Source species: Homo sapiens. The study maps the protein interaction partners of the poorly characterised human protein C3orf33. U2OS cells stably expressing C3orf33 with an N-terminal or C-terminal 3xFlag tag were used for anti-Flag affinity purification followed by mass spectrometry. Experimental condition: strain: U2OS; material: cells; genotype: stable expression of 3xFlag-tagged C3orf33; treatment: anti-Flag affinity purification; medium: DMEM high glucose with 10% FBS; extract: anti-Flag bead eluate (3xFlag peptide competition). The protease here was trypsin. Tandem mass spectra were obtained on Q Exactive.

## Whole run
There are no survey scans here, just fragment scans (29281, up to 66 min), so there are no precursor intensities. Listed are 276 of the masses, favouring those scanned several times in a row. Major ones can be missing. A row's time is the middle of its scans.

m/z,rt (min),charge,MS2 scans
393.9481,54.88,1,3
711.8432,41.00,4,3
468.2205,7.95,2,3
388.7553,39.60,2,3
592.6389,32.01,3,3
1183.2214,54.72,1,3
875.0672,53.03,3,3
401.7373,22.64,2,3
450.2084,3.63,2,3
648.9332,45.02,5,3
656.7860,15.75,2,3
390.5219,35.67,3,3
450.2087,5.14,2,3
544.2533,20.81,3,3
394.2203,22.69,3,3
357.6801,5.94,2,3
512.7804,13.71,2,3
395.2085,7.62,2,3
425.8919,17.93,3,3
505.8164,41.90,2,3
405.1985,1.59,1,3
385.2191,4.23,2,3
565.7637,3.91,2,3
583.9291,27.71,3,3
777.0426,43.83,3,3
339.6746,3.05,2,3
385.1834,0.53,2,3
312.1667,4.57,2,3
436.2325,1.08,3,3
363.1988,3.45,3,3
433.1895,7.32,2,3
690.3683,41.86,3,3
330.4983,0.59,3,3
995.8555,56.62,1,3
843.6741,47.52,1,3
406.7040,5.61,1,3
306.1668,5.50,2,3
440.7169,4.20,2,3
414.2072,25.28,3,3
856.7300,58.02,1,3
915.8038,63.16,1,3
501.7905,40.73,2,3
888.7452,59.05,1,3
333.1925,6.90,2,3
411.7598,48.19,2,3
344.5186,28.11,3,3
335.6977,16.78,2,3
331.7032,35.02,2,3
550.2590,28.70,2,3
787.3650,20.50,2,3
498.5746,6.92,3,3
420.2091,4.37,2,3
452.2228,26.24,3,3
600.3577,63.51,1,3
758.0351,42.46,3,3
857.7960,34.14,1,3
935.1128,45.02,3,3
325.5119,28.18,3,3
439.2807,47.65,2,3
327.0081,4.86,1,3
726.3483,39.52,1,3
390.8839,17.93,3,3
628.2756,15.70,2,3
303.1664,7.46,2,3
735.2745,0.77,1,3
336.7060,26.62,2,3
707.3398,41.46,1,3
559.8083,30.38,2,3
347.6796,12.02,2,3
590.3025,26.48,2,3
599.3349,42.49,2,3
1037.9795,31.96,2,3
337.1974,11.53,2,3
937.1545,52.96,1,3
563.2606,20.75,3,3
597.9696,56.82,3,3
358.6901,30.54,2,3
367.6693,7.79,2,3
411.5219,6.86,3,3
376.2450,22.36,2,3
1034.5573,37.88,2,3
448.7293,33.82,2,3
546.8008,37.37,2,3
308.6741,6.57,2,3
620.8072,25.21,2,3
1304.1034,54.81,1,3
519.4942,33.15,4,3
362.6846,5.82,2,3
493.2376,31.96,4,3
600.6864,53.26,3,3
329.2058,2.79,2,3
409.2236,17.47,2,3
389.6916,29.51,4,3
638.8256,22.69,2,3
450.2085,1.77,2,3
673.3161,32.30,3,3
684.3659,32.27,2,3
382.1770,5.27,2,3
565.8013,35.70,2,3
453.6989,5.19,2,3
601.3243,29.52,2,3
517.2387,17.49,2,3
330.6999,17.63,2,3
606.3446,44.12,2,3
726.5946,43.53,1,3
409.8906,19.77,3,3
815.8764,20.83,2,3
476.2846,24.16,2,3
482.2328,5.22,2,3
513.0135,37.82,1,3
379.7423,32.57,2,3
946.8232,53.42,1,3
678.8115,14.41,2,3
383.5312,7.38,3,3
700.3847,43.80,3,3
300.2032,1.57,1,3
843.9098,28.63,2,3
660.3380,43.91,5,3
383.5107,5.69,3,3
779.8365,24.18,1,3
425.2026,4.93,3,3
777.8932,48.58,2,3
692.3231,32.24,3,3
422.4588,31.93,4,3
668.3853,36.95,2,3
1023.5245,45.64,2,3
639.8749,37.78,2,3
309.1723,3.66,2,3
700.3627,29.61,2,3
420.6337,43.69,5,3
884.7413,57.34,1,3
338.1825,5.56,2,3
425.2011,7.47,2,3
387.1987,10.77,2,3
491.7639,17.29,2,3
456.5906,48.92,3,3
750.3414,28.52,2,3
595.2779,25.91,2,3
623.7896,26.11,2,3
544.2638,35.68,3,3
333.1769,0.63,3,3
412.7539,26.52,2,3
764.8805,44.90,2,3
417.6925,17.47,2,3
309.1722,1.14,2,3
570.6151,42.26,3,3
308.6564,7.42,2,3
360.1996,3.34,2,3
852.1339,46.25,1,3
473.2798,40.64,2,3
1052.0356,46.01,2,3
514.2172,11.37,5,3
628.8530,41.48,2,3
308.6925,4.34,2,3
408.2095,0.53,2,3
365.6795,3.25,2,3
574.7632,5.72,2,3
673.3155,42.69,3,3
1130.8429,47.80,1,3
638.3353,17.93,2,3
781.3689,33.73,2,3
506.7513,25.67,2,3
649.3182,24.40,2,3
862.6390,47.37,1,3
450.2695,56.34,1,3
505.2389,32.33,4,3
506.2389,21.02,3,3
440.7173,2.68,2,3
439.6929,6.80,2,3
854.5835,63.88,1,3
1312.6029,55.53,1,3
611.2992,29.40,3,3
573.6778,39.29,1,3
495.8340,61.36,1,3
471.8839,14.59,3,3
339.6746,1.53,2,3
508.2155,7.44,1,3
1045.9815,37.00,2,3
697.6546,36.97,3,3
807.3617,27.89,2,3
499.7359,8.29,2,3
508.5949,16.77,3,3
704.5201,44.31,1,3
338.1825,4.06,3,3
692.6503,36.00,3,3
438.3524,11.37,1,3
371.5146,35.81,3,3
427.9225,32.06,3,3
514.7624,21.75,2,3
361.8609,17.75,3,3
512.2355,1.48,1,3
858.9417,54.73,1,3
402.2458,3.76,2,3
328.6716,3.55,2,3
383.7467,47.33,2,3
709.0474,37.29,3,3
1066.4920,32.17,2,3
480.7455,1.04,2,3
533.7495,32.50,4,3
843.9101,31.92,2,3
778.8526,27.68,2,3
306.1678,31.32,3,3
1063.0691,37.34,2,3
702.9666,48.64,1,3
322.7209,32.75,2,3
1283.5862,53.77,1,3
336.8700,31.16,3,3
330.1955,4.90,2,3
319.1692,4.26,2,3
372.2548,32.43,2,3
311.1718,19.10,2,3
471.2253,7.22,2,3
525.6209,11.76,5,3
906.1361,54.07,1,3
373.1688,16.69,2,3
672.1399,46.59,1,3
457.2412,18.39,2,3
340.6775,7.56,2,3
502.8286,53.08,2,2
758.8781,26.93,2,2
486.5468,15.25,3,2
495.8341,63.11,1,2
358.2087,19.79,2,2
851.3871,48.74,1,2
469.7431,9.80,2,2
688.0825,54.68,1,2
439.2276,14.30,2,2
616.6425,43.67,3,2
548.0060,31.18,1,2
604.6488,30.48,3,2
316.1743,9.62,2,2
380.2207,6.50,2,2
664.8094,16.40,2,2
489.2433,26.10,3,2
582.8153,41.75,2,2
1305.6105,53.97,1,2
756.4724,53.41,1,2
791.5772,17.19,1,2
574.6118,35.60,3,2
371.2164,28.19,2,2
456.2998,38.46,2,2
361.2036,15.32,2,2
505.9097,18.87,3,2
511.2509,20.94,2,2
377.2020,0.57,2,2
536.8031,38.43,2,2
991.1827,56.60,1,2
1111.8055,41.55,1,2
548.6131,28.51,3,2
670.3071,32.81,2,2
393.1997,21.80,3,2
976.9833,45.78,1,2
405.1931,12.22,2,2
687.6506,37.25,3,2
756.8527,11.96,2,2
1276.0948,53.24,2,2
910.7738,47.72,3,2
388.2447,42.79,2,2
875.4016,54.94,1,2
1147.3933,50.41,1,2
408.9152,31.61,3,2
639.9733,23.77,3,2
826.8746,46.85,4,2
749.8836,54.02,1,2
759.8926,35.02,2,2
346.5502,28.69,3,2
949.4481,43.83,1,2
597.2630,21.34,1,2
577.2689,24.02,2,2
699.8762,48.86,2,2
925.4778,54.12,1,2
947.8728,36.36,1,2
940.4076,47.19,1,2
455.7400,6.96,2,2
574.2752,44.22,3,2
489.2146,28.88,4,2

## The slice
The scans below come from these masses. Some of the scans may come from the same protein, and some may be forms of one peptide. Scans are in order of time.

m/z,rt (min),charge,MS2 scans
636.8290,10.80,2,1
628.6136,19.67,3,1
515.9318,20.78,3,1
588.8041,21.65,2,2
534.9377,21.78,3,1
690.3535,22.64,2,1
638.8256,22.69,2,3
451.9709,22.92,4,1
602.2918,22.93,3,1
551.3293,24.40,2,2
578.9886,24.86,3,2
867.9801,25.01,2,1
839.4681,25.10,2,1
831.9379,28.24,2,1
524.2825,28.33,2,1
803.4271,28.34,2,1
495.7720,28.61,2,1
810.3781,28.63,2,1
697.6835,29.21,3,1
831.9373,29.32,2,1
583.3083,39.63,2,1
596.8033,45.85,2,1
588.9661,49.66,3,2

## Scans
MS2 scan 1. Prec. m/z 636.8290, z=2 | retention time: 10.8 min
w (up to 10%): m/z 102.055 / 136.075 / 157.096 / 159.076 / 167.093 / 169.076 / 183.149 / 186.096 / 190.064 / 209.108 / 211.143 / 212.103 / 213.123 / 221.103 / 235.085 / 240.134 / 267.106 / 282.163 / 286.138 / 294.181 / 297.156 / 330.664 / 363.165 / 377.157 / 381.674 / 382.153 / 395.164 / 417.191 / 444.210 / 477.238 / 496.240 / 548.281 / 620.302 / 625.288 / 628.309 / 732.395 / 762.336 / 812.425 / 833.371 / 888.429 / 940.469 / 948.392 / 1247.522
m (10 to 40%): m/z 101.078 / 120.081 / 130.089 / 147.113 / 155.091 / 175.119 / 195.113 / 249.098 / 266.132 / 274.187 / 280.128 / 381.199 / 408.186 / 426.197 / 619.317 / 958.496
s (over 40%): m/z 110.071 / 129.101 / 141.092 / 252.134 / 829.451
Proposed peptide: EK[Carbamidomethyl]EPIAASTNR
Estimated probability: 35%
Other contenders: E[Carbamidomethyl]KEPIAASTNR (25%); [Carbamidomethyl]-EKEPIAASTNR (15%)
Positional isomers that this scan does not fully resolve.
From: Spectrin alpha chain, non-erythrocytic 1 (SPTAN1, Q13813), if the peptide is right
Interpreted peaks (best match):
- 175.12: y(1)
- 477.24: y(4)
- 548.28: y(5)
- 619.32: y(6)
- 732.40: y(7)
- 829.45: y(8)
- 958.50: y(9)
- 444.21: b(3)
- 266.13: y(5)-NH3++
- 812.43: y(8)-NH3
- 940.47: y(9)-H2O
- 297.16: b(2)-H2O
- 426.20: b(3)-H2O
- 102.06: a(1)
- 628.31: precursor-NH3++

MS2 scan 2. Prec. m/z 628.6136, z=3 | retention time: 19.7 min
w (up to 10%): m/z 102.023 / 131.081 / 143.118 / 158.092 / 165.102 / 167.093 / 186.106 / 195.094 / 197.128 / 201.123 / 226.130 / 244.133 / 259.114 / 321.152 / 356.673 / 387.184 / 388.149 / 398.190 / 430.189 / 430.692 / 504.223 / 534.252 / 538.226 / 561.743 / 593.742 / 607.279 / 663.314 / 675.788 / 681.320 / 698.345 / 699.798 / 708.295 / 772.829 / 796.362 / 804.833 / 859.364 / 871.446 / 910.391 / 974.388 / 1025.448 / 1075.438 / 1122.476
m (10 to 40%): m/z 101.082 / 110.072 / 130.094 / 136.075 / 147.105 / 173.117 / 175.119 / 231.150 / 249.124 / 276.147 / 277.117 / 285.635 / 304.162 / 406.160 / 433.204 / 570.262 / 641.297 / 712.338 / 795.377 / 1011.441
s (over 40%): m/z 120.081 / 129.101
Proposed peptide: KFEEFQTDM[Oxidation]AAHEER
Estimated probability: 99%
Other contenders: -
From: Spectrin alpha chain, non-erythrocytic 1 (SPTAN1, Q13813)
Interpreted peaks:
- 175.12: y(1)
- 304.16: y(2)
- 433.20: y(3)
- 570.26: y(4)
- 285.64: y(4)++
- 641.30: y(5)
- 321.15: y(5)++
- 712.34: y(6)
- 356.67: y(6)++
- 859.36: y(7)
- 430.19: y(7)++
- 974.39: y(8)
- 1075.44: y(9)
- 538.23: y(9)++
- 675.79: y(11)++
- 804.83: y(13)++
- 534.25: b(4)
- 681.32: b(5)
- 1025.45: b(8)
- 158.09: y(1)-NH3
- 277.12: y(4)-NH3++
- 795.38: y(7)-CH4SO
- 398.19: y(7)-CH4SO++
- 1011.44: y(9)-CH4SO
- 593.74: y(10)-NH3++
- 772.83: y(13)-CH4SO++
- 259.11: b(4)-NH3++
- 663.31: b(5)-H2O
- 504.22: b(8)-H2O++
- 607.28: precursor-CH4SO+++
- 388.15: int(FEE-H2O)
- 406.16: int(FEE)
- 110.07: Imm-H
- 120.08: Imm-F

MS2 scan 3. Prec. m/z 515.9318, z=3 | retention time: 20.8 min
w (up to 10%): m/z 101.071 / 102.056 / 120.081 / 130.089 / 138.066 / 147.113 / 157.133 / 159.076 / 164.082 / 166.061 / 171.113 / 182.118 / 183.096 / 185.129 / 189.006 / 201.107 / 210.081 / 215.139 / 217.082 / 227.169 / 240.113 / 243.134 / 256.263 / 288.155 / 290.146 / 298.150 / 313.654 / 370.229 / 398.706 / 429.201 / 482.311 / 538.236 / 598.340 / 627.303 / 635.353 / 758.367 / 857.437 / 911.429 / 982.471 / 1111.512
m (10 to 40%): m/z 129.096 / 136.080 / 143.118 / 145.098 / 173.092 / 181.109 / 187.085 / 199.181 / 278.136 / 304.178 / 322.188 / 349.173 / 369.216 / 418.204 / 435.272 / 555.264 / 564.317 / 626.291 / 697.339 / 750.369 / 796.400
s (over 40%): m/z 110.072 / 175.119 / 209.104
Proposed peptide: HALLEADVAAHQDR
Estimated probability: 99%
Other contenders: -
From: Spectrin alpha chain, non-erythrocytic 1 (SPTAN1, Q13813)
Interpreted peaks:
- 175.12: y(1)
- 290.15: y(2)
- 418.20: y(3)
- 555.26: y(4)
- 278.14: y(4)++
- 313.65: y(5)++
- 697.34: y(6)
- 349.17: y(6)++
- 796.40: y(7)
- 398.71: y(7)++
- 911.43: y(8)
- 982.47: y(9)
- 1111.51: y(10)
- 209.10: b(2)
- 322.19: b(3)
- 435.27: b(4)
- 564.32: b(5)
- 635.35: b(6)
- 538.24: y(4)-NH3
- 304.18: b(3)-H2O
- 181.11: a(2)
- 143.12: int(VA-CO)
- 157.13: int(AL-CO)
- 171.11: int(VA)
- 185.13: int(AL)
- 215.14: int(LE-CO)
- 243.13: int(LE)
- 429.20: int(LEAD)
- 101.07: Imm-Q
- 102.06: Imm-E
- 110.07: Imm-H

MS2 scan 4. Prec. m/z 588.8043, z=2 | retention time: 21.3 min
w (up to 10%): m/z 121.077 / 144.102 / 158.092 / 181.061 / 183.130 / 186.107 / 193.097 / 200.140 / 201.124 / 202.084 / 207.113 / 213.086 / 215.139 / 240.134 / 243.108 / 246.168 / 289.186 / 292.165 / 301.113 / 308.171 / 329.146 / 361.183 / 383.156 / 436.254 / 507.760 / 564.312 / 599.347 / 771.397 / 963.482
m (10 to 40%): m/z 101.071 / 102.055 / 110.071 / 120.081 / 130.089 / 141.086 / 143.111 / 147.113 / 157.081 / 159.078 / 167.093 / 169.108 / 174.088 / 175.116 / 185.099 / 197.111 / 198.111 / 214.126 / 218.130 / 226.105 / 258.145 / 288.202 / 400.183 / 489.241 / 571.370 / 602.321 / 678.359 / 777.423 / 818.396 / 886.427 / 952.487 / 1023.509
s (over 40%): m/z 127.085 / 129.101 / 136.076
Proposed peptide: [Carbamidomethyl]-VNEVNQFAAK
Estimated probability: 20%
Other contenders: VNE[Carbamidomethyl]VNQFAAK (20%)
Positional isomers that this scan does not fully resolve.
From: Spectrin alpha chain, non-erythrocytic 1 (SPTAN1, Q13813), if the peptide is right
Interpreted peaks (best match):
- 147.11: y(1)
- 289.19: y(3)
- 436.25: y(4)
- 564.31: y(5)
- 678.36: y(6)
- 777.42: y(7)
- 400.18: b(3)
- 200.14: y(2)-H2O
- 201.12: y(2)-NH3
- 383.16: b(3)-NH3
- 129.10: a(1)
- 489.24: int(VNQF)
- 101.07: Imm-Q
- 102.06: Imm-E
- 120.08: Imm-F

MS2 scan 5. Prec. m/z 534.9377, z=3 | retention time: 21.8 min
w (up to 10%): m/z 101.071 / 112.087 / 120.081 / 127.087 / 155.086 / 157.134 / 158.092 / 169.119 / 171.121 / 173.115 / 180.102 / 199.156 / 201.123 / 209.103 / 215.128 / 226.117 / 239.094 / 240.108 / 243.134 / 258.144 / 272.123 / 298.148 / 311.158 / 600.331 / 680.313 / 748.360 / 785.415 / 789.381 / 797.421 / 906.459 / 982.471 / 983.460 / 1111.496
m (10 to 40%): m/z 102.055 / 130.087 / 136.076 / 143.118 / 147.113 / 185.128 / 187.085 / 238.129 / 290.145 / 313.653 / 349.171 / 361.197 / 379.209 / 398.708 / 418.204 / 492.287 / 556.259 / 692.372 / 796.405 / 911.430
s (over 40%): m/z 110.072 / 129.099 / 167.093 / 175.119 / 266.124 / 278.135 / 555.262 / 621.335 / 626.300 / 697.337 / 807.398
Compared with scan 3, the neutral mass is about 57.02 Da heavier. Recurring here: scan 3's y(4)++, y(5)++, y(6), y(6)++, y(7), y(7)++, y(8) and y(9). Shifted by that mass: that scan's b(2) to 266.12, b(3) to 379.21, b(4) to 492.29, b(5) to 621.34, b(6) to 692.37.
Proposed peptide: H[Carbamidomethyl]ALLEADVAAHQDR
Estimated probability: 60%
Other contenders: [Carbamidomethyl]-HALLEADVAAHQDR (10%)
Positional isomers that this scan does not fully resolve.
From: Spectrin alpha chain, non-erythrocytic 1 (SPTAN1, Q13813), if the peptide is right
Interpreted peaks (best match):
- 175.12: y(1)
- 290.15: y(2)
- 418.20: y(3)
- 555.26: y(4)
- 278.14: y(4)++
- 626.30: y(5)
- 313.65: y(5)++
- 697.34: y(6)
- 349.17: y(6)++
- 796.41: y(7)
- 398.71: y(7)++
- 911.43: y(8)
- 982.47: y(9)
- 556.26: y(10)++
- 266.12: b(2)
- 379.21: b(3)
- 492.29: b(4)
- 621.34: b(5)
- 692.37: b(6)
- 807.40: b(7)
- 906.46: b(8)
- 158.09: y(1)-NH3
- 680.31: y(6)-NH3
- 361.20: b(3)-H2O
- 789.38: b(7)-H2O
- 167.09: a(1)
- 238.13: a(2)
- 157.13: int(AL-CO)
- 185.13: int(AL)
- 209.10: int(AH)
- 243.13: int(LE)
- 101.07: Imm-Q
- 102.06: Imm-E
- 110.07: Imm-H
- 112.09: Imm-R-NH3

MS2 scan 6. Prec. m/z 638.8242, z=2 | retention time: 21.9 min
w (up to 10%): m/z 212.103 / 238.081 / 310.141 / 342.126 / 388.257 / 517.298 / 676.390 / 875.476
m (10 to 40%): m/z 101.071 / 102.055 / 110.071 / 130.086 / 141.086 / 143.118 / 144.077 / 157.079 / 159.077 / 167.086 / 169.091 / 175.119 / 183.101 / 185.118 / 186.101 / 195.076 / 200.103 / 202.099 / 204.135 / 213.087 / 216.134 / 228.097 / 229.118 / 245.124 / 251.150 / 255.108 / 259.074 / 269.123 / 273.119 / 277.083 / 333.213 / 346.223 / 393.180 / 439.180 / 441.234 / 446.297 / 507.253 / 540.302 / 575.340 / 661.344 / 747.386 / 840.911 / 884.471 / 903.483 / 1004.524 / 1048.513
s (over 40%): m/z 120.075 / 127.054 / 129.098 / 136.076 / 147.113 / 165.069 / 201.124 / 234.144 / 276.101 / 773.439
Proposed peptide: VEM[Oxidation]QPTELVSK
Estimated probability: 99%
Other contenders: -
From: Band 4.1-like protein 2 (EPB41L2, O43491)
Interpreted peaks:
- 147.11: y(1)
- 234.14: y(2)
- 333.21: y(3)
- 446.30: y(4)
- 575.34: y(5)
- 676.39: y(6)
- 773.44: y(7)
- 229.12: b(2)
- 130.09: y(1)-NH3
- 216.13: y(2)-H2O
- 884.47: y(8)-NH3
- 201.12: a(2)
- 441.23: int(PTEL)
- 540.30: int(PTELV)
- 101.07: Imm-Q
- 102.06: Imm-E

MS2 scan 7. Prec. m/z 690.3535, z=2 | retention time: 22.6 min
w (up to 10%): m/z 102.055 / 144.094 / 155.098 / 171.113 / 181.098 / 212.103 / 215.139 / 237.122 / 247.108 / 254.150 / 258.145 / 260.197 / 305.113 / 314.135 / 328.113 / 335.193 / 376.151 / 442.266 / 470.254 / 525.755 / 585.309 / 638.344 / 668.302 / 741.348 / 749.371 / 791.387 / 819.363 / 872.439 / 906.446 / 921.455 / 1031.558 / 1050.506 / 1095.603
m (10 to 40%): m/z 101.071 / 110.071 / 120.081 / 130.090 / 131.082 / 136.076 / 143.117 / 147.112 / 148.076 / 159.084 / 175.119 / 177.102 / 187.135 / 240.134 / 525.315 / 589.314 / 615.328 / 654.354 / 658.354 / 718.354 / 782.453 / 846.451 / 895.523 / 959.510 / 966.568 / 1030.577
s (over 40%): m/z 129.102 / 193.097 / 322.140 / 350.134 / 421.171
Proposed peptide: [Carbamidomethyl]-YEALKEPM[Oxidation]VAR
Estimated probability: 60%
Other contenders: YE[Carbamidomethyl]ALKEPM[Oxidation]VAR (10%)
Positional isomers that this scan does not fully resolve.
From: Spectrin alpha chain, non-erythrocytic 1 (SPTAN1, Q13813), if the peptide is right
Interpreted peaks (best match):
- 175.12: y(1)
- 589.31: y(5)
- 718.35: y(6)
- 846.45: y(7)
- 1030.58: y(9)
- 350.13: b(2)
- 421.17: b(3)
- 791.39: b(6)
- 525.32: y(5)-CH4SO
- 654.35: y(6)-CH4SO
- 782.45: y(7)-CH4SO
- 966.57: y(9)-CH4SO
- 193.10: a(1)
- 322.14: a(2)
- 658.35: precursor-CH4SO++
- 442.27: int(EALK)
- 102.06: Imm-E
- 136.08: Imm-Y

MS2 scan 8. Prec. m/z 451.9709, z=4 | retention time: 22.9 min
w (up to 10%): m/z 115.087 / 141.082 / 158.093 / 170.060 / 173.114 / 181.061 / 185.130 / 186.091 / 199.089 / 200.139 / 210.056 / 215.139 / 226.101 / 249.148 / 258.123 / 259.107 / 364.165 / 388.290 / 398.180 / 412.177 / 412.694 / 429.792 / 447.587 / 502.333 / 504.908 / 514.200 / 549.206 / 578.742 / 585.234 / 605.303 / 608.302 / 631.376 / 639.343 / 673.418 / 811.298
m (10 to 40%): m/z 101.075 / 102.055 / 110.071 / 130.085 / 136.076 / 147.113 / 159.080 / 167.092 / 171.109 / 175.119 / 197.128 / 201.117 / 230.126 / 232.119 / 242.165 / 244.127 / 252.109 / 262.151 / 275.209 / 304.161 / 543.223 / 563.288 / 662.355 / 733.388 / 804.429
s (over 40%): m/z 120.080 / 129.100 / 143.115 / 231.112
Proposed peptide: QFQDAGH[Carbamidomethyl]FDAENIKK
Estimated probability: 30%
Other contenders: -
From: Spectrin alpha chain, non-erythrocytic 1 (SPTAN1, Q13813), if the peptide is right
Interpreted peaks:
- 147.11: y(1)
- 275.21: y(2)
- 388.29: y(3)
- 502.33: y(4)
- 631.38: y(5)
- 608.30: y(10)++
- 130.09: y(1)-NH3
- 258.12: b(2)-H2O
- 259.11: b(2)-NH3
- 412.18: b(7)-H2O++
- 543.22: b(9)-H2O++
- 578.74: b(10)-H2O++
- 514.20: int(GH[Carbamidomethyl]FD)
- 102.06: Imm-E
- 110.07: Imm-H
- 120.08: Imm-F

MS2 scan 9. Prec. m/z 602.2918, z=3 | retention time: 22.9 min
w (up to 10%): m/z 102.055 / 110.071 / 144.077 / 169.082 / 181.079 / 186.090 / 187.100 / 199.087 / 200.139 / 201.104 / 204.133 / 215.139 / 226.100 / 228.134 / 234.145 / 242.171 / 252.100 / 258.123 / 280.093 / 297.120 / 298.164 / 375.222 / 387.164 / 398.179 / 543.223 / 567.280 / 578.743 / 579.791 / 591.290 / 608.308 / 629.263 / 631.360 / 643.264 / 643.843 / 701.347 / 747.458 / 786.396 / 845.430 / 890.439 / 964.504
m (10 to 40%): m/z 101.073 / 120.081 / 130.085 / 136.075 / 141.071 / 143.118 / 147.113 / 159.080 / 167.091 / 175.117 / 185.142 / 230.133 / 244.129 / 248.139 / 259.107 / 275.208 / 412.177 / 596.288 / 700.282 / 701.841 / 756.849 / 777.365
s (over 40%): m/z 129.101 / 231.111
Proposed peptide: QFQDAGH[Carbamidomethyl]FDAENIKK
Estimated probability: 40%
Other contenders: -
From: Spectrin alpha chain, non-erythrocytic 1 (SPTAN1, Q13813), if the peptide is right
Interpreted peaks:
- 147.11: y(1)
- 275.21: y(2)
- 964.50: y(8)
- 579.79: y(9)++
- 608.31: y(10)++
- 701.35: y(12)++
- 129.10: y(1)-H2O
- 130.09: y(1)-NH3
- 756.85: y(13)-NH3++
- 258.12: b(2)-H2O
- 259.11: b(2)-NH3
- 387.16: b(3)-NH3
- 629.26: b(6)-H2O
- 412.18: b(7)-H2O++
- 543.22: b(9)-H2O++
- 578.74: b(10)-H2O++
- 643.26: b(11)-H2O++
- 700.28: b(12)-H2O++
- 248.14: a(2)
- 596.29: precursor-H2O+++
- 102.06: Imm-E
- 110.07: Imm-H
- 120.08: Imm-F

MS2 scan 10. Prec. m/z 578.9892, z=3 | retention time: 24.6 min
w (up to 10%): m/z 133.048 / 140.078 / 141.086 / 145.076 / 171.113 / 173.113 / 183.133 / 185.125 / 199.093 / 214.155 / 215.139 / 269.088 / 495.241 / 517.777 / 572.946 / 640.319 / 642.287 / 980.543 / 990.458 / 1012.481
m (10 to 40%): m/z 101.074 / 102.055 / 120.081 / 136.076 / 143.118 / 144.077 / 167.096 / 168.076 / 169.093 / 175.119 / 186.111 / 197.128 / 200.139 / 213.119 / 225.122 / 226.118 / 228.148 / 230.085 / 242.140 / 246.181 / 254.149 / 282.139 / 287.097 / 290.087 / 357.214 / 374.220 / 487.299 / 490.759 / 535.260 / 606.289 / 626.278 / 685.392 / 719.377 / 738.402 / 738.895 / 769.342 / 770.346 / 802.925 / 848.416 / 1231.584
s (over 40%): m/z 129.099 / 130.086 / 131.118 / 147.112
Proposed peptide: [Carbamidomethyl]-LQQSHPLSATQIQVK
Estimated probability: 30%
Other contenders: -
From: Spectrin alpha chain, non-erythrocytic 1 (SPTAN1, Q13813), if the peptide is right
Interpreted peaks:
- 147.11: y(1)
- 246.18: y(2)
- 171.11: b(1)
- 130.09: y(1)-NH3
- 357.21: y(3)-NH3
- 1231.58: b(11)-NH3
- 143.12: a(1)

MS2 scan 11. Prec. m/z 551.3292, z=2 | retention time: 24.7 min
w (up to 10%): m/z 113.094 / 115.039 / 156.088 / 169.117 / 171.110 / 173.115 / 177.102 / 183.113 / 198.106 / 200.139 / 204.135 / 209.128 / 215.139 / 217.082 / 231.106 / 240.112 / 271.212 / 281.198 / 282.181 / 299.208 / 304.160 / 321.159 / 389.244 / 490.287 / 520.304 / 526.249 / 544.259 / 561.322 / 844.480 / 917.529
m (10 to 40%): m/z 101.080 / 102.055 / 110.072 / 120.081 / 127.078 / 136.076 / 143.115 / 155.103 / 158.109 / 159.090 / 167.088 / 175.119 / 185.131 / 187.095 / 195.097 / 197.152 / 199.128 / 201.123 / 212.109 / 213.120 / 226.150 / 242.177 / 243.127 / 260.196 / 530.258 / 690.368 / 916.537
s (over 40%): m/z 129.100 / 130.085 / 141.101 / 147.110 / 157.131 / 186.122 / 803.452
Proposed peptide: [Carbamidomethyl]-KLLEATELK
Estimated probability: 80%
Other contenders: K[Carbamidomethyl]LLEATELK (10%)
Positional isomers that this scan does not fully resolve.
From: Spectrin alpha chain, non-erythrocytic 1 (SPTAN1, Q13813)
Interpreted peaks (best match):
- 147.11: y(1)
- 260.20: y(2)
- 389.24: y(3)
- 490.29: y(4)
- 561.32: y(5)
- 690.37: y(6)
- 803.45: y(7)
- 916.54: y(8)
- 186.12: b(1)
- 299.21: b(2)
- 130.09: y(1)-NH3
- 281.20: b(2)-H2O
- 282.18: b(2)-NH3
- 271.21: a(2)
- 102.06: Imm-E

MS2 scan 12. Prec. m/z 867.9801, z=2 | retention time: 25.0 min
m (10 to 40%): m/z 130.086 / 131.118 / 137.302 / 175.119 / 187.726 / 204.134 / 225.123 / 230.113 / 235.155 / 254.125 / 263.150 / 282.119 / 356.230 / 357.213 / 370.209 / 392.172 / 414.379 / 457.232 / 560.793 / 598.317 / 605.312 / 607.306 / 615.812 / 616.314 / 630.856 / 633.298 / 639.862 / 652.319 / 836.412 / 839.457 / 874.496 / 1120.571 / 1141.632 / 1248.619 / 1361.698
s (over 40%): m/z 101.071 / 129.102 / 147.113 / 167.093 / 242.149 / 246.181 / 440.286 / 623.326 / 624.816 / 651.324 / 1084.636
Proposed peptide: LQQSH[Carbamidomethyl]PLSATQIQVK
Estimated probability: 90%
Other contenders: -
From: Spectrin alpha chain, non-erythrocytic 1 (SPTAN1, Q13813)
Interpreted peaks:
- 147.11: y(1)
- 246.18: y(2)
- 874.50: y(8)
- 1084.64: y(10)
- 639.86: y(11)++
- 242.15: b(2)
- 370.21: b(3)
- 457.23: b(4)
- 651.32: b(5)
- 1120.57: b(10)
- 560.79: b(10)++
- 1248.62: b(11)
- 624.82: b(11)++
- 1361.70: b(12)
- 129.10: y(1)-H2O
- 130.09: y(1)-NH3
- 356.23: y(3)-H2O
- 357.21: y(3)-NH3
- 630.86: y(11)-H2O++
- 225.12: b(2)-NH3
- 633.30: b(5)-H2O
- 615.81: b(11)-H2O++
- 616.31: b(11)-NH3++
- 623.33: a(5)
- 230.11: int(TQ)
- 254.13: int(SH[Carbamidomethyl]-CO)
- 282.12: int(SH[Carbamidomethyl])
- 598.32: int(PLSATQ)
- 101.07: Imm-Q

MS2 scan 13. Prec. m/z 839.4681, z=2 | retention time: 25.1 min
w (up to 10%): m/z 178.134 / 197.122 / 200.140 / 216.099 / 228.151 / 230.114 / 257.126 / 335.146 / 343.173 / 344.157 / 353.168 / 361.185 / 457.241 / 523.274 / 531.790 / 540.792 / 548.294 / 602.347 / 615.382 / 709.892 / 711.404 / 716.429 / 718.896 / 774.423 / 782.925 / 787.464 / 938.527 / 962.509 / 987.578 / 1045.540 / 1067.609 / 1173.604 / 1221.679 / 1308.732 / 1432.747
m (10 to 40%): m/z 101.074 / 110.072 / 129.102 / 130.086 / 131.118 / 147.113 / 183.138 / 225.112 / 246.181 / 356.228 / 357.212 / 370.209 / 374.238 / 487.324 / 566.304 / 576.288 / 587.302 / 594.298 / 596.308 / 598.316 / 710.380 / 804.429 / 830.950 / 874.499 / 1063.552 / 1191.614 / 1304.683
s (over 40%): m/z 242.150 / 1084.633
Relative to scan 12, the neutral mass is about 57.02 Da lighter. The peaks in common include scan 12's b(2), b(3), b(4), y(1), y(2), y(8) and y(10). Moved by the same mass, divided by the ion's charge: scan 12's b(5) to 594.30, b(10) to 1063.55, b(11) to 1191.61, b(11)++ to 596.31, b(12) to 1304.68.
Proposed peptide: LQQSHPLSATQIQVK
Estimated probability: 99%
Other contenders: -
From: Spectrin alpha chain, non-erythrocytic 1 (SPTAN1, Q13813)
Interpreted peaks:
- 147.11: y(1)
- 246.18: y(2)
- 374.24: y(3)
- 487.32: y(4)
- 615.38: y(5)
- 716.43: y(6)
- 787.46: y(7)
- 874.50: y(8)
- 987.58: y(9)
- 1084.63: y(10)
- 1221.68: y(11)
- 1308.73: y(12)
- 718.90: y(13)++
- 782.93: y(14)++
- 242.15: b(2)
- 370.21: b(3)
- 457.24: b(4)
- 594.30: b(5)
- 804.43: b(7)
- 962.51: b(9)
- 1063.55: b(10)
- 1191.61: b(11)
- 596.31: b(11)++
- 1304.68: b(12)
- 1432.75: b(13)
- 129.10: y(1)-H2O
- 130.09: y(1)-NH3
- 356.23: y(3)-H2O
- 357.21: y(3)-NH3
- 1067.61: y(10)-NH3
- 602.35: y(11)-H2O++
- 709.89: y(13)-H2O++
- 710.38: y(13)-NH3++
- 774.42: y(14)-NH3++
- 576.29: b(5)-H2O
- 1045.54: b(10)-H2O
- 523.27: b(10)-H2O++
- 1173.60: b(11)-H2O
- 587.30: b(11)-H2O++
- 566.30: a(5)
- 830.95: precursor-NH3++
- 216.10: int(QS)
- 230.11: int(TQ)
- 257.13: int(QQ)
- 344.16: int(QQS)
- 598.32: int(PLSATQ)
- 110.07: Imm-H

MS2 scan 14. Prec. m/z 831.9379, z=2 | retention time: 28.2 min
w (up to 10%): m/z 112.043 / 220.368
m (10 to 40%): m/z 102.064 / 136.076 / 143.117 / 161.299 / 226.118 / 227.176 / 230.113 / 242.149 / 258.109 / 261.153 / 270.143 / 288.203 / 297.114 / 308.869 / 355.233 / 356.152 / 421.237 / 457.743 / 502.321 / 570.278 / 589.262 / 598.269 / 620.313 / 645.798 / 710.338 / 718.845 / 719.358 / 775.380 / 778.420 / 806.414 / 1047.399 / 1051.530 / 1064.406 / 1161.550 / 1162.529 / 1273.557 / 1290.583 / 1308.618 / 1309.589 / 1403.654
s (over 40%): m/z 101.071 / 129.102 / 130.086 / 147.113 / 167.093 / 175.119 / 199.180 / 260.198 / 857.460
Proposed peptide: LIQEQH[Carbamidomethyl]PEEELIK
Estimated probability: 75%
Other contenders: -
From: Spectrin alpha chain, non-erythrocytic 1 (SPTAN1, Q13813), if the peptide is right
Interpreted peaks:
- 147.11: y(1)
- 260.20: y(2)
- 502.32: y(4)
- 857.46: y(7)
- 1051.53: y(8)
- 1308.62: y(10)
- 718.85: y(11)++
- 227.18: b(2)
- 355.23: b(3)
- 806.41: b(6)
- 1161.55: b(9)
- 1290.58: b(10)
- 645.80: b(10)++
- 1403.65: b(11)
- 129.10: y(1)-H2O
- 130.09: y(1)-NH3
- 710.34: y(11)-NH3++
- 1273.56: b(10)-NH3
- 199.18: a(2)
- 778.42: a(6)
- 230.11: int(QE-CO)
- 242.15: int(IQ)
- 258.11: int(QE)
- 598.27: int(PEEEL)
- 101.07: Imm-Q

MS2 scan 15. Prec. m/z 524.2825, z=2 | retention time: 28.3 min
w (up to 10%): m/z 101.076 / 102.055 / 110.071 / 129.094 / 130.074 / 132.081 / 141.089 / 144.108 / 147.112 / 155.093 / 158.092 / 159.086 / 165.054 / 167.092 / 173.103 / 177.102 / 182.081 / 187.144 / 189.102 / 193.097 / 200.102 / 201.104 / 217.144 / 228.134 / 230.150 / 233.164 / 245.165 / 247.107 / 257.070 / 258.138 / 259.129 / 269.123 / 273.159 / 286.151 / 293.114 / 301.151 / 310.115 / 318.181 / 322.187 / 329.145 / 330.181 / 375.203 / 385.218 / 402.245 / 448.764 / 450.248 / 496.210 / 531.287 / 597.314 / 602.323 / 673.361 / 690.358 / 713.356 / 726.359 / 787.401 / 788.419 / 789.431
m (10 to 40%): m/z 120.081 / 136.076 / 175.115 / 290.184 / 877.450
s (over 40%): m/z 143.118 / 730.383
Proposed peptide: unidentified

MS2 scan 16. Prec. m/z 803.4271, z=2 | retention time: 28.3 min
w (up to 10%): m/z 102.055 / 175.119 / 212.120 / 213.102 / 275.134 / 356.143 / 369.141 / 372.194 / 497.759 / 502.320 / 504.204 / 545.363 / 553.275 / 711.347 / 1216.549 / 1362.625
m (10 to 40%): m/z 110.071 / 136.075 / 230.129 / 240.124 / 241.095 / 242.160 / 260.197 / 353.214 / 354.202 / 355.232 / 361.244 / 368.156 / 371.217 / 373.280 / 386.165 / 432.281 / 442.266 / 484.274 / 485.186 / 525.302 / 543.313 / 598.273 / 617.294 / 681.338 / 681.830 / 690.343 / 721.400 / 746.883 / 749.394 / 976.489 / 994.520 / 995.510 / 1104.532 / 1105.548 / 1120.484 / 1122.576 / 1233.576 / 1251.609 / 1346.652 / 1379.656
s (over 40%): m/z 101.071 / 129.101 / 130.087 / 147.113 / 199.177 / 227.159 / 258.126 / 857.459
Proposed peptide: LIQEQHPEEELIK
Estimated probability: 99%
Other contenders: -
From: Spectrin alpha chain, non-erythrocytic 1 (SPTAN1, Q13813)
Interpreted peaks:
- 147.11: y(1)
- 260.20: y(2)
- 373.28: y(3)
- 502.32: y(4)
- 857.46: y(7)
- 994.52: y(8)
- 497.76: y(8)++
- 1122.58: y(9)
- 1251.61: y(10)
- 1379.66: y(11)
- 690.34: y(11)++
- 746.88: y(12)++
- 355.23: b(3)
- 484.27: b(4)
- 749.39: b(6)
- 1104.53: b(9)
- 1233.58: b(10)
- 617.29: b(10)++
- 1346.65: b(11)
- 129.10: y(1)-H2O
- 130.09: y(1)-NH3
- 372.19: y(6)-NH3++
- 1105.55: y(9)-NH3
- 553.28: y(9)-NH3++
- 681.34: y(11)-H2O++
- 681.83: y(11)-NH3++
- 1216.55: b(10)-NH3
- 199.18: a(2)
- 721.40: a(6)
- 356.14: int(PEE)
- 368.16: int(QEQ-H2O)
- 386.17: int(QEQ)
- 485.19: int(PEEE)
- 598.27: int(PEEEL)
- 101.07: Imm-Q
- 102.06: Imm-E
- 110.07: Imm-H

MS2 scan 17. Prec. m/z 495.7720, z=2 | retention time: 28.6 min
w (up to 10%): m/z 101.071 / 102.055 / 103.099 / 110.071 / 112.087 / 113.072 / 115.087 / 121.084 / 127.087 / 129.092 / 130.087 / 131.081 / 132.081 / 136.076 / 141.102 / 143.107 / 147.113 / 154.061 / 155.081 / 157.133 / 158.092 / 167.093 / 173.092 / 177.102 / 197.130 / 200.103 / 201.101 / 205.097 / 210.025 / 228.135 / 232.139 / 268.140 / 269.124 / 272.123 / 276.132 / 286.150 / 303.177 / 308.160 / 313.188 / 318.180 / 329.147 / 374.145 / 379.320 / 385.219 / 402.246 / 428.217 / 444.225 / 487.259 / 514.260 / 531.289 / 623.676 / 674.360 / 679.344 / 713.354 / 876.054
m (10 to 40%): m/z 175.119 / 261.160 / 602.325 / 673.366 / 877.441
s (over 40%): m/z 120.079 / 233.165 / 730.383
Proposed peptide: LFGAAEVQR
Estimated probability: 99%
Other contenders: -
From: Spectrin alpha chain, non-erythrocytic 1 (SPTAN1, Q13813)
Interpreted peaks:
- 175.12: y(1)
- 303.18: y(2)
- 402.25: y(3)
- 531.29: y(4)
- 602.33: y(5)
- 673.37: y(6)
- 730.38: y(7)
- 261.16: b(2)
- 318.18: b(3)
- 158.09: y(1)-NH3
- 286.15: y(2)-NH3
- 385.22: y(3)-NH3
- 514.26: y(4)-NH3
- 713.35: y(7)-NH3
- 233.17: a(2)
- 487.26: precursor-NH3++
- 177.10: int(FG-CO)
- 200.10: int(GAA)
- 205.10: int(FG)
- 228.14: int(VQ)
- 272.12: int(AAE)
- 276.13: int(FGA)
- 329.15: int(GAAE)
- 428.22: int(AEVQ)
- 101.07: Imm-Q
- 102.06: Imm-E
- 112.09: Imm-R-NH3
- 120.08: Imm-F
- 121.08: Imm-F iso1

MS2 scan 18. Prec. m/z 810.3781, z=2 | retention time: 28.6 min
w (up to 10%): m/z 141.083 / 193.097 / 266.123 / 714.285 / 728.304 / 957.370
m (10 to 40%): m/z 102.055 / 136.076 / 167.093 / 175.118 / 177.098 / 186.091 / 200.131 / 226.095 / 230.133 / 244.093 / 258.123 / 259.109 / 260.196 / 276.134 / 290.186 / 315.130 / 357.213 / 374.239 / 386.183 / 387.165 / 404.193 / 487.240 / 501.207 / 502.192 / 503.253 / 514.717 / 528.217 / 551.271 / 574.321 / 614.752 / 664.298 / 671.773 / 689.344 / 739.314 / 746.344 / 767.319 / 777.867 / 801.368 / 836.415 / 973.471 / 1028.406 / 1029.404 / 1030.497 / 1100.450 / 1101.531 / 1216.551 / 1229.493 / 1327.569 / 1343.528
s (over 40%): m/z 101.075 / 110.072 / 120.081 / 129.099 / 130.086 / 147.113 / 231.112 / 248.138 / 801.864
Proposed peptide: QFQDAGHFDAENIK
Estimated probability: 99%
Other contenders: -
From: Spectrin alpha chain, non-erythrocytic 1 (SPTAN1, Q13813)
Interpreted peaks:
- 147.11: y(1)
- 260.20: y(2)
- 374.24: y(3)
- 574.32: y(5)
- 689.34: y(6)
- 836.42: y(7)
- 973.47: y(8)
- 487.24: y(8)++
- 1030.50: y(9)
- 1101.53: y(10)
- 551.27: y(10)++
- 1216.55: y(11)
- 746.34: y(13)++
- 276.13: b(2)
- 404.19: b(3)
- 130.09: y(1)-NH3
- 357.21: y(3)-NH3
- 664.30: y(12)-NH3++
- 258.12: b(2)-H2O
- 259.11: b(2)-NH3
- 386.18: b(3)-H2O
- 387.17: b(3)-NH3
- 501.21: b(4)-H2O
- 502.19: b(4)-NH3
- 1029.40: b(9)-NH3
- 514.72: b(9)-H2O++
- 1100.45: b(10)-NH3
- 1229.49: b(11)-NH3
- 614.75: b(11)-H2O++
- 1343.53: b(12)-NH3
- 671.77: b(12)-H2O++
- 248.14: a(2)
- 801.37: precursor-H2O++
- 801.86: precursor-NH3++
- 244.09: int(QD)
- 266.12: int(AGH)
- 315.13: int(QDA)
- 102.06: Imm-E
- 110.07: Imm-H
- 120.08: Imm-F

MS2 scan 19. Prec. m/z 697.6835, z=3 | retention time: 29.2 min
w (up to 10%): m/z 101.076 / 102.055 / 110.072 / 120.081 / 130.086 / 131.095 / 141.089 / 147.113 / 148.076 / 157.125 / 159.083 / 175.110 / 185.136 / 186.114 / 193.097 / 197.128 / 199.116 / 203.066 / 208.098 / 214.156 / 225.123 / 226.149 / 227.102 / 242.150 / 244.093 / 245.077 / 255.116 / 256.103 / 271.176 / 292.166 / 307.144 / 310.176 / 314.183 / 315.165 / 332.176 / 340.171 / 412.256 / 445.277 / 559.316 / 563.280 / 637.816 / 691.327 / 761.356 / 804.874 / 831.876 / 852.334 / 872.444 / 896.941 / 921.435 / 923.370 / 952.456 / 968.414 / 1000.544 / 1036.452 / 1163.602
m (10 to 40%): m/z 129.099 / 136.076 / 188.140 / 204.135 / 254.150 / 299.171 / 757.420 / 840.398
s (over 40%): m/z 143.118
Proposed peptide: [Carbamidomethyl]-LQIASDENYKDPTNLQGK
Estimated probability: 70%
Other contenders: -
From: Spectrin alpha chain, non-erythrocytic 1 (SPTAN1, Q13813), if the peptide is right
Interpreted peaks:
- 147.11: y(1)
- 204.14: y(2)
- 445.28: y(4)
- 559.32: y(5)
- 757.42: y(7)
- 872.44: y(8)
- 1000.54: y(9)
- 1163.60: y(10)
- 761.36: y(13)++
- 804.87: y(14)++
- 840.40: y(15)++
- 896.94: y(16)++
- 299.17: b(2)
- 412.26: b(3)
- 130.09: y(1)-NH3
- 314.18: y(3)-H2O
- 315.17: y(3)-NH3
- 831.88: y(15)-NH3++
- 952.46: y(17)-NH3++
- 143.12: a(1)
- 271.18: a(2)
- 203.07: int(SD)
- 214.16: int(QI-CO)
- 242.15: int(QI)
- 244.09: int(EN)
- 245.08: int(DE)
- 292.17: int(YK)
- 102.06: Imm-E
- 136.08: Imm-Y

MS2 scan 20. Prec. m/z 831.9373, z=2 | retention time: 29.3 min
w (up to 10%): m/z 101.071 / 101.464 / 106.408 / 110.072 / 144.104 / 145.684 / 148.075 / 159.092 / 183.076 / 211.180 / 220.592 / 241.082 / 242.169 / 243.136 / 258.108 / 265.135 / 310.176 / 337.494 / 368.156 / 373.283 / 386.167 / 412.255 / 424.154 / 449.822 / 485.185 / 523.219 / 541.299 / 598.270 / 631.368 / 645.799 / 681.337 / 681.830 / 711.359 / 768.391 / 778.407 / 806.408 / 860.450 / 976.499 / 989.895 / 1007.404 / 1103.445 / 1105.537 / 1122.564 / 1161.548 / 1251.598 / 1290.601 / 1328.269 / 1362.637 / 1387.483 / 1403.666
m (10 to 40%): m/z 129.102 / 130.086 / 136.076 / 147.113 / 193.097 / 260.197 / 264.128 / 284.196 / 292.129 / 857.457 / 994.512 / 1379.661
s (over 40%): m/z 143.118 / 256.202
Relative to scan 16, the neutral mass is about 57.02 Da heavier. Shared peaks include that scan's y(1), y(2), y(3), y(7), y(8), y(9), y(10) and y(11). Moved by the same mass: that scan's b(3) to 412.26, b(4) to 541.30, b(6) to 806.41, b(9) to 1161.55, b(10) to 1290.60.
Proposed peptide: [Carbamidomethyl]-LIQEQHPEEELIK
Estimated probability: 70%
Other contenders: -
From: Spectrin alpha chain, non-erythrocytic 1 (SPTAN1, Q13813), if the peptide is right
Interpreted peaks:
- 147.11: y(1)
- 260.20: y(2)
- 373.28: y(3)
- 631.37: y(5)
- 857.46: y(7)
- 994.51: y(8)
- 1122.56: y(9)
- 1251.60: y(10)
- 1379.66: y(11)
- 284.20: b(2)
- 412.26: b(3)
- 541.30: b(4)
- 806.41: b(6)
- 1161.55: b(9)
- 1290.60: b(10)
- 645.80: b(10)++
- 1403.67: b(11)
- 129.10: y(1)-H2O
- 130.09: y(1)-NH3
- 976.50: y(8)-H2O
- 1105.54: y(9)-NH3
- 1362.64: y(11)-NH3
- 681.34: y(11)-H2O++
- 681.83: y(11)-NH3++
- 143.12: a(1)
- 256.20: a(2)
- 258.11: int(QE)
- 368.16: int(QEQ-H2O)
- 386.17: int(QEQ)
- 485.19: int(PEEE)
- 598.27: int(PEEEL)
- 101.07: Imm-Q
- 110.07: Imm-H

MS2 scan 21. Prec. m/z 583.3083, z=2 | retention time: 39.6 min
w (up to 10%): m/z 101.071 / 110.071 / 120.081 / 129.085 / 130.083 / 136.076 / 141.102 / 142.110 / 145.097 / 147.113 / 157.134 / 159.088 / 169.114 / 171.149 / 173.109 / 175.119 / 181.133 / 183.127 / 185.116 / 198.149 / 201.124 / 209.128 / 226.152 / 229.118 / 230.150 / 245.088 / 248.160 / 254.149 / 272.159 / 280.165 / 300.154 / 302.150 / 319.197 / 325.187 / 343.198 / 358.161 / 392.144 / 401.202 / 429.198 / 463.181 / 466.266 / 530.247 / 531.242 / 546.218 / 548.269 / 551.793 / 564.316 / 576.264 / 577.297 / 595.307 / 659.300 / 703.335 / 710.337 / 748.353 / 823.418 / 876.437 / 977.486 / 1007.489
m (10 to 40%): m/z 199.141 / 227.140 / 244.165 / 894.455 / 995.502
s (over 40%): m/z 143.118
Proposed peptide: [Carbamidomethyl]-ITALDEFATK
Estimated probability: 85%
Other contenders: -
From: Spectrin alpha chain, non-erythrocytic 1 (SPTAN1, Q13813)
Interpreted peaks:
- 147.11: y(1)
- 248.16: y(2)
- 319.20: y(3)
- 466.27: y(4)
- 595.31: y(5)
- 710.34: y(6)
- 823.42: y(7)
- 894.46: y(8)
- 995.50: y(9)
- 272.16: b(2)
- 343.20: b(3)
- 230.15: y(2)-H2O
- 577.30: y(5)-H2O
- 876.44: y(8)-H2O
- 977.49: y(9)-H2O
- 254.15: b(2)-H2O
- 325.19: b(3)-H2O
- 143.12: a(1)
- 244.17: a(2)
- 201.12: int(LD-CO)
- 229.12: int(LD)
- 300.15: int(ALD)
- 358.16: int(LDE)
- 392.14: int(DEF)
- 401.20: int(TALD)
- 429.20: int(ALDE)
- 463.18: int(DEFA)
- 120.08: Imm-F

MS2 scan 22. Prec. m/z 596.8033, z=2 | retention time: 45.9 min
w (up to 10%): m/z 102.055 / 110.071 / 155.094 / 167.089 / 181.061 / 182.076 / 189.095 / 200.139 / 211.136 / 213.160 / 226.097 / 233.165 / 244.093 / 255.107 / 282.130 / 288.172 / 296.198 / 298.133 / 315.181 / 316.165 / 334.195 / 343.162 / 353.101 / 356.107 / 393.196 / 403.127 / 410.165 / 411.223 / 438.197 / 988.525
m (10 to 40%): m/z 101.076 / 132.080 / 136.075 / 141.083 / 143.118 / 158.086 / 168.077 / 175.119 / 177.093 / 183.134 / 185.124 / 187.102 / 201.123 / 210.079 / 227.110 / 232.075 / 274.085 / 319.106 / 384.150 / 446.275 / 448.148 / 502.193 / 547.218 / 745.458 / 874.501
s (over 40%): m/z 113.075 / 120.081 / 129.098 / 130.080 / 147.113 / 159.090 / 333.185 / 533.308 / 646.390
Proposed peptide: [Carbamidomethyl]-M[Oxidation]NEVISLWK
Estimated probability: 75%
Other contenders: -
From: Spectrin alpha chain, non-erythrocytic 1 (SPTAN1, Q13813), if the peptide is right
Interpreted peaks:
- 147.11: y(1)
- 446.28: y(3)
- 533.31: y(4)
- 646.39: y(5)
- 745.46: y(6)
- 874.50: y(7)
- 319.11: b(2)
- 448.15: b(3)
- 547.22: b(4)
- 315.18: y(2)-H2O
- 316.17: y(2)-NH3
- 255.11: b(2)-CH4SO
- 384.15: b(3)-CH4SO
- 343.16: int(NEV)
- 102.06: Imm-E
- 159.09: Imm-W

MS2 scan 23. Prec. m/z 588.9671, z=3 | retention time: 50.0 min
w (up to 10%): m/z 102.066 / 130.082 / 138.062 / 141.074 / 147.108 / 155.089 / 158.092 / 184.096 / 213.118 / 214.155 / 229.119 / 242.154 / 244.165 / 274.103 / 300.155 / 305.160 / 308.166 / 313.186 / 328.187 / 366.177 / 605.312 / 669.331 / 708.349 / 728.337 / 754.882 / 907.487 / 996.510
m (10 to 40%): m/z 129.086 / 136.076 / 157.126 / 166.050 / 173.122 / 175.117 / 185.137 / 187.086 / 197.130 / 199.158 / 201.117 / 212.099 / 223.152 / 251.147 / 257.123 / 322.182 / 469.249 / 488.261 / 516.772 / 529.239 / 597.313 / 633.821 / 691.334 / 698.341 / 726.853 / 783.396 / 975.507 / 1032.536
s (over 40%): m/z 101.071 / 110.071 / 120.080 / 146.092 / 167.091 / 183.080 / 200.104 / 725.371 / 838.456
Proposed peptide: AQLADSFH[Carbamidomethyl]LQQFFR
Estimated probability: 70%
Other contenders: -
From: Spectrin alpha chain, non-erythrocytic 1 (SPTAN1, Q13813), if the peptide is right
Interpreted peaks:
- 175.12: y(1)
- 597.31: y(4)
- 725.37: y(5)
- 838.46: y(6)
- 1032.54: y(7)
- 516.77: y(7)++
- 633.82: y(9)++
- 691.33: y(10)++
- 726.85: y(11)++
- 783.40: y(12)++
- 200.10: b(2)
- 313.19: b(3)
- 158.09: y(1)-NH3
- 305.16: y(2)-NH3
- 708.35: y(5)-NH3
- 257.12: int(QQ)
- 274.10: int(ADS)
- 300.16: int(LAD)
- 101.07: Imm-Q
- 110.07: Imm-H
- 120.08: Imm-F

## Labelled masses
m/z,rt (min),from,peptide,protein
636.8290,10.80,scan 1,EK[Carbamidomethyl]EPIAASTNR (only a guess),"SPTAN1, if the peptide is right"
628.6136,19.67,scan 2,KFEEFQTDM[Oxidation]AAHEER,SPTAN1
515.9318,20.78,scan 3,HALLEADVAAHQDR,SPTAN1
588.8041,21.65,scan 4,[Carbamidomethyl]-VNEVNQFAAK (only a guess),"SPTAN1, if the peptide is right"
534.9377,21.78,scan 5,H[Carbamidomethyl]ALLEADVAAHQDR (uncertain),"SPTAN1, if the peptide is right"
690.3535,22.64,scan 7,[Carbamidomethyl]-YEALKEPM[Oxidation]VAR (uncertain),"SPTAN1, if the peptide is right"
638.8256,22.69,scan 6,VEM[Oxidation]QPTELVSK,EPB41L2
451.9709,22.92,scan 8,QFQDAGH[Carbamidomethyl]FDAENIKK (only a guess),"SPTAN1, if the peptide is right"
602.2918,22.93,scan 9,QFQDAGH[Carbamidomethyl]FDAENIKK (only a guess),"SPTAN1, if the peptide is right"
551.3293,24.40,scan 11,[Carbamidomethyl]-KLLEATELK (site uncertain),SPTAN1
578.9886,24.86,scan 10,[Carbamidomethyl]-LQQSHPLSATQIQVK (only a guess),"SPTAN1, if the peptide is right"
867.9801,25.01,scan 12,LQQSH[Carbamidomethyl]PLSATQIQVK,SPTAN1
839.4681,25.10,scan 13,LQQSHPLSATQIQVK,SPTAN1
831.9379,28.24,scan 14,LIQEQH[Carbamidomethyl]PEEELIK (uncertain),"SPTAN1, if the peptide is right"
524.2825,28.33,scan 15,unknown,-
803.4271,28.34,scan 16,LIQEQHPEEELIK,SPTAN1
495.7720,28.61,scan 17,LFGAAEVQR,SPTAN1
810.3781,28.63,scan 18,QFQDAGHFDAENIK,SPTAN1
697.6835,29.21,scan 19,[Carbamidomethyl]-LQIASDENYKDPTNLQGK (uncertain),"SPTAN1, if the peptide is right"
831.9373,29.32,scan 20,[Carbamidomethyl]-LIQEQHPEEELIK (uncertain),"SPTAN1, if the peptide is right"
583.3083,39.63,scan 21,[Carbamidomethyl]-ITALDEFATK,SPTAN1
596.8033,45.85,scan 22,[Carbamidomethyl]-M[Oxidation]NEVISLWK (uncertain),"SPTAN1, if the peptide is right"
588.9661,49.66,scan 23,AQLADSFH[Carbamidomethyl]LQQFFR (uncertain),"SPTAN1, if the peptide is right"

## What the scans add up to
- Scans 2, 3, 11, 12, 13, 16, 17, 18 and 21: 8 peptides of Spectrin alpha chain, non-erythrocytic 1 (SPTAN1, Q13813). These scans cover residues 190-204, 215-227, 251-259, 321-335, 523-532, 662-670, 720-733 and 743-756 of its 2472 residues. Scans 1, 4, 5, 7, 8, 9, 10, 14, 19, 20, 22 and 23 may belong here too.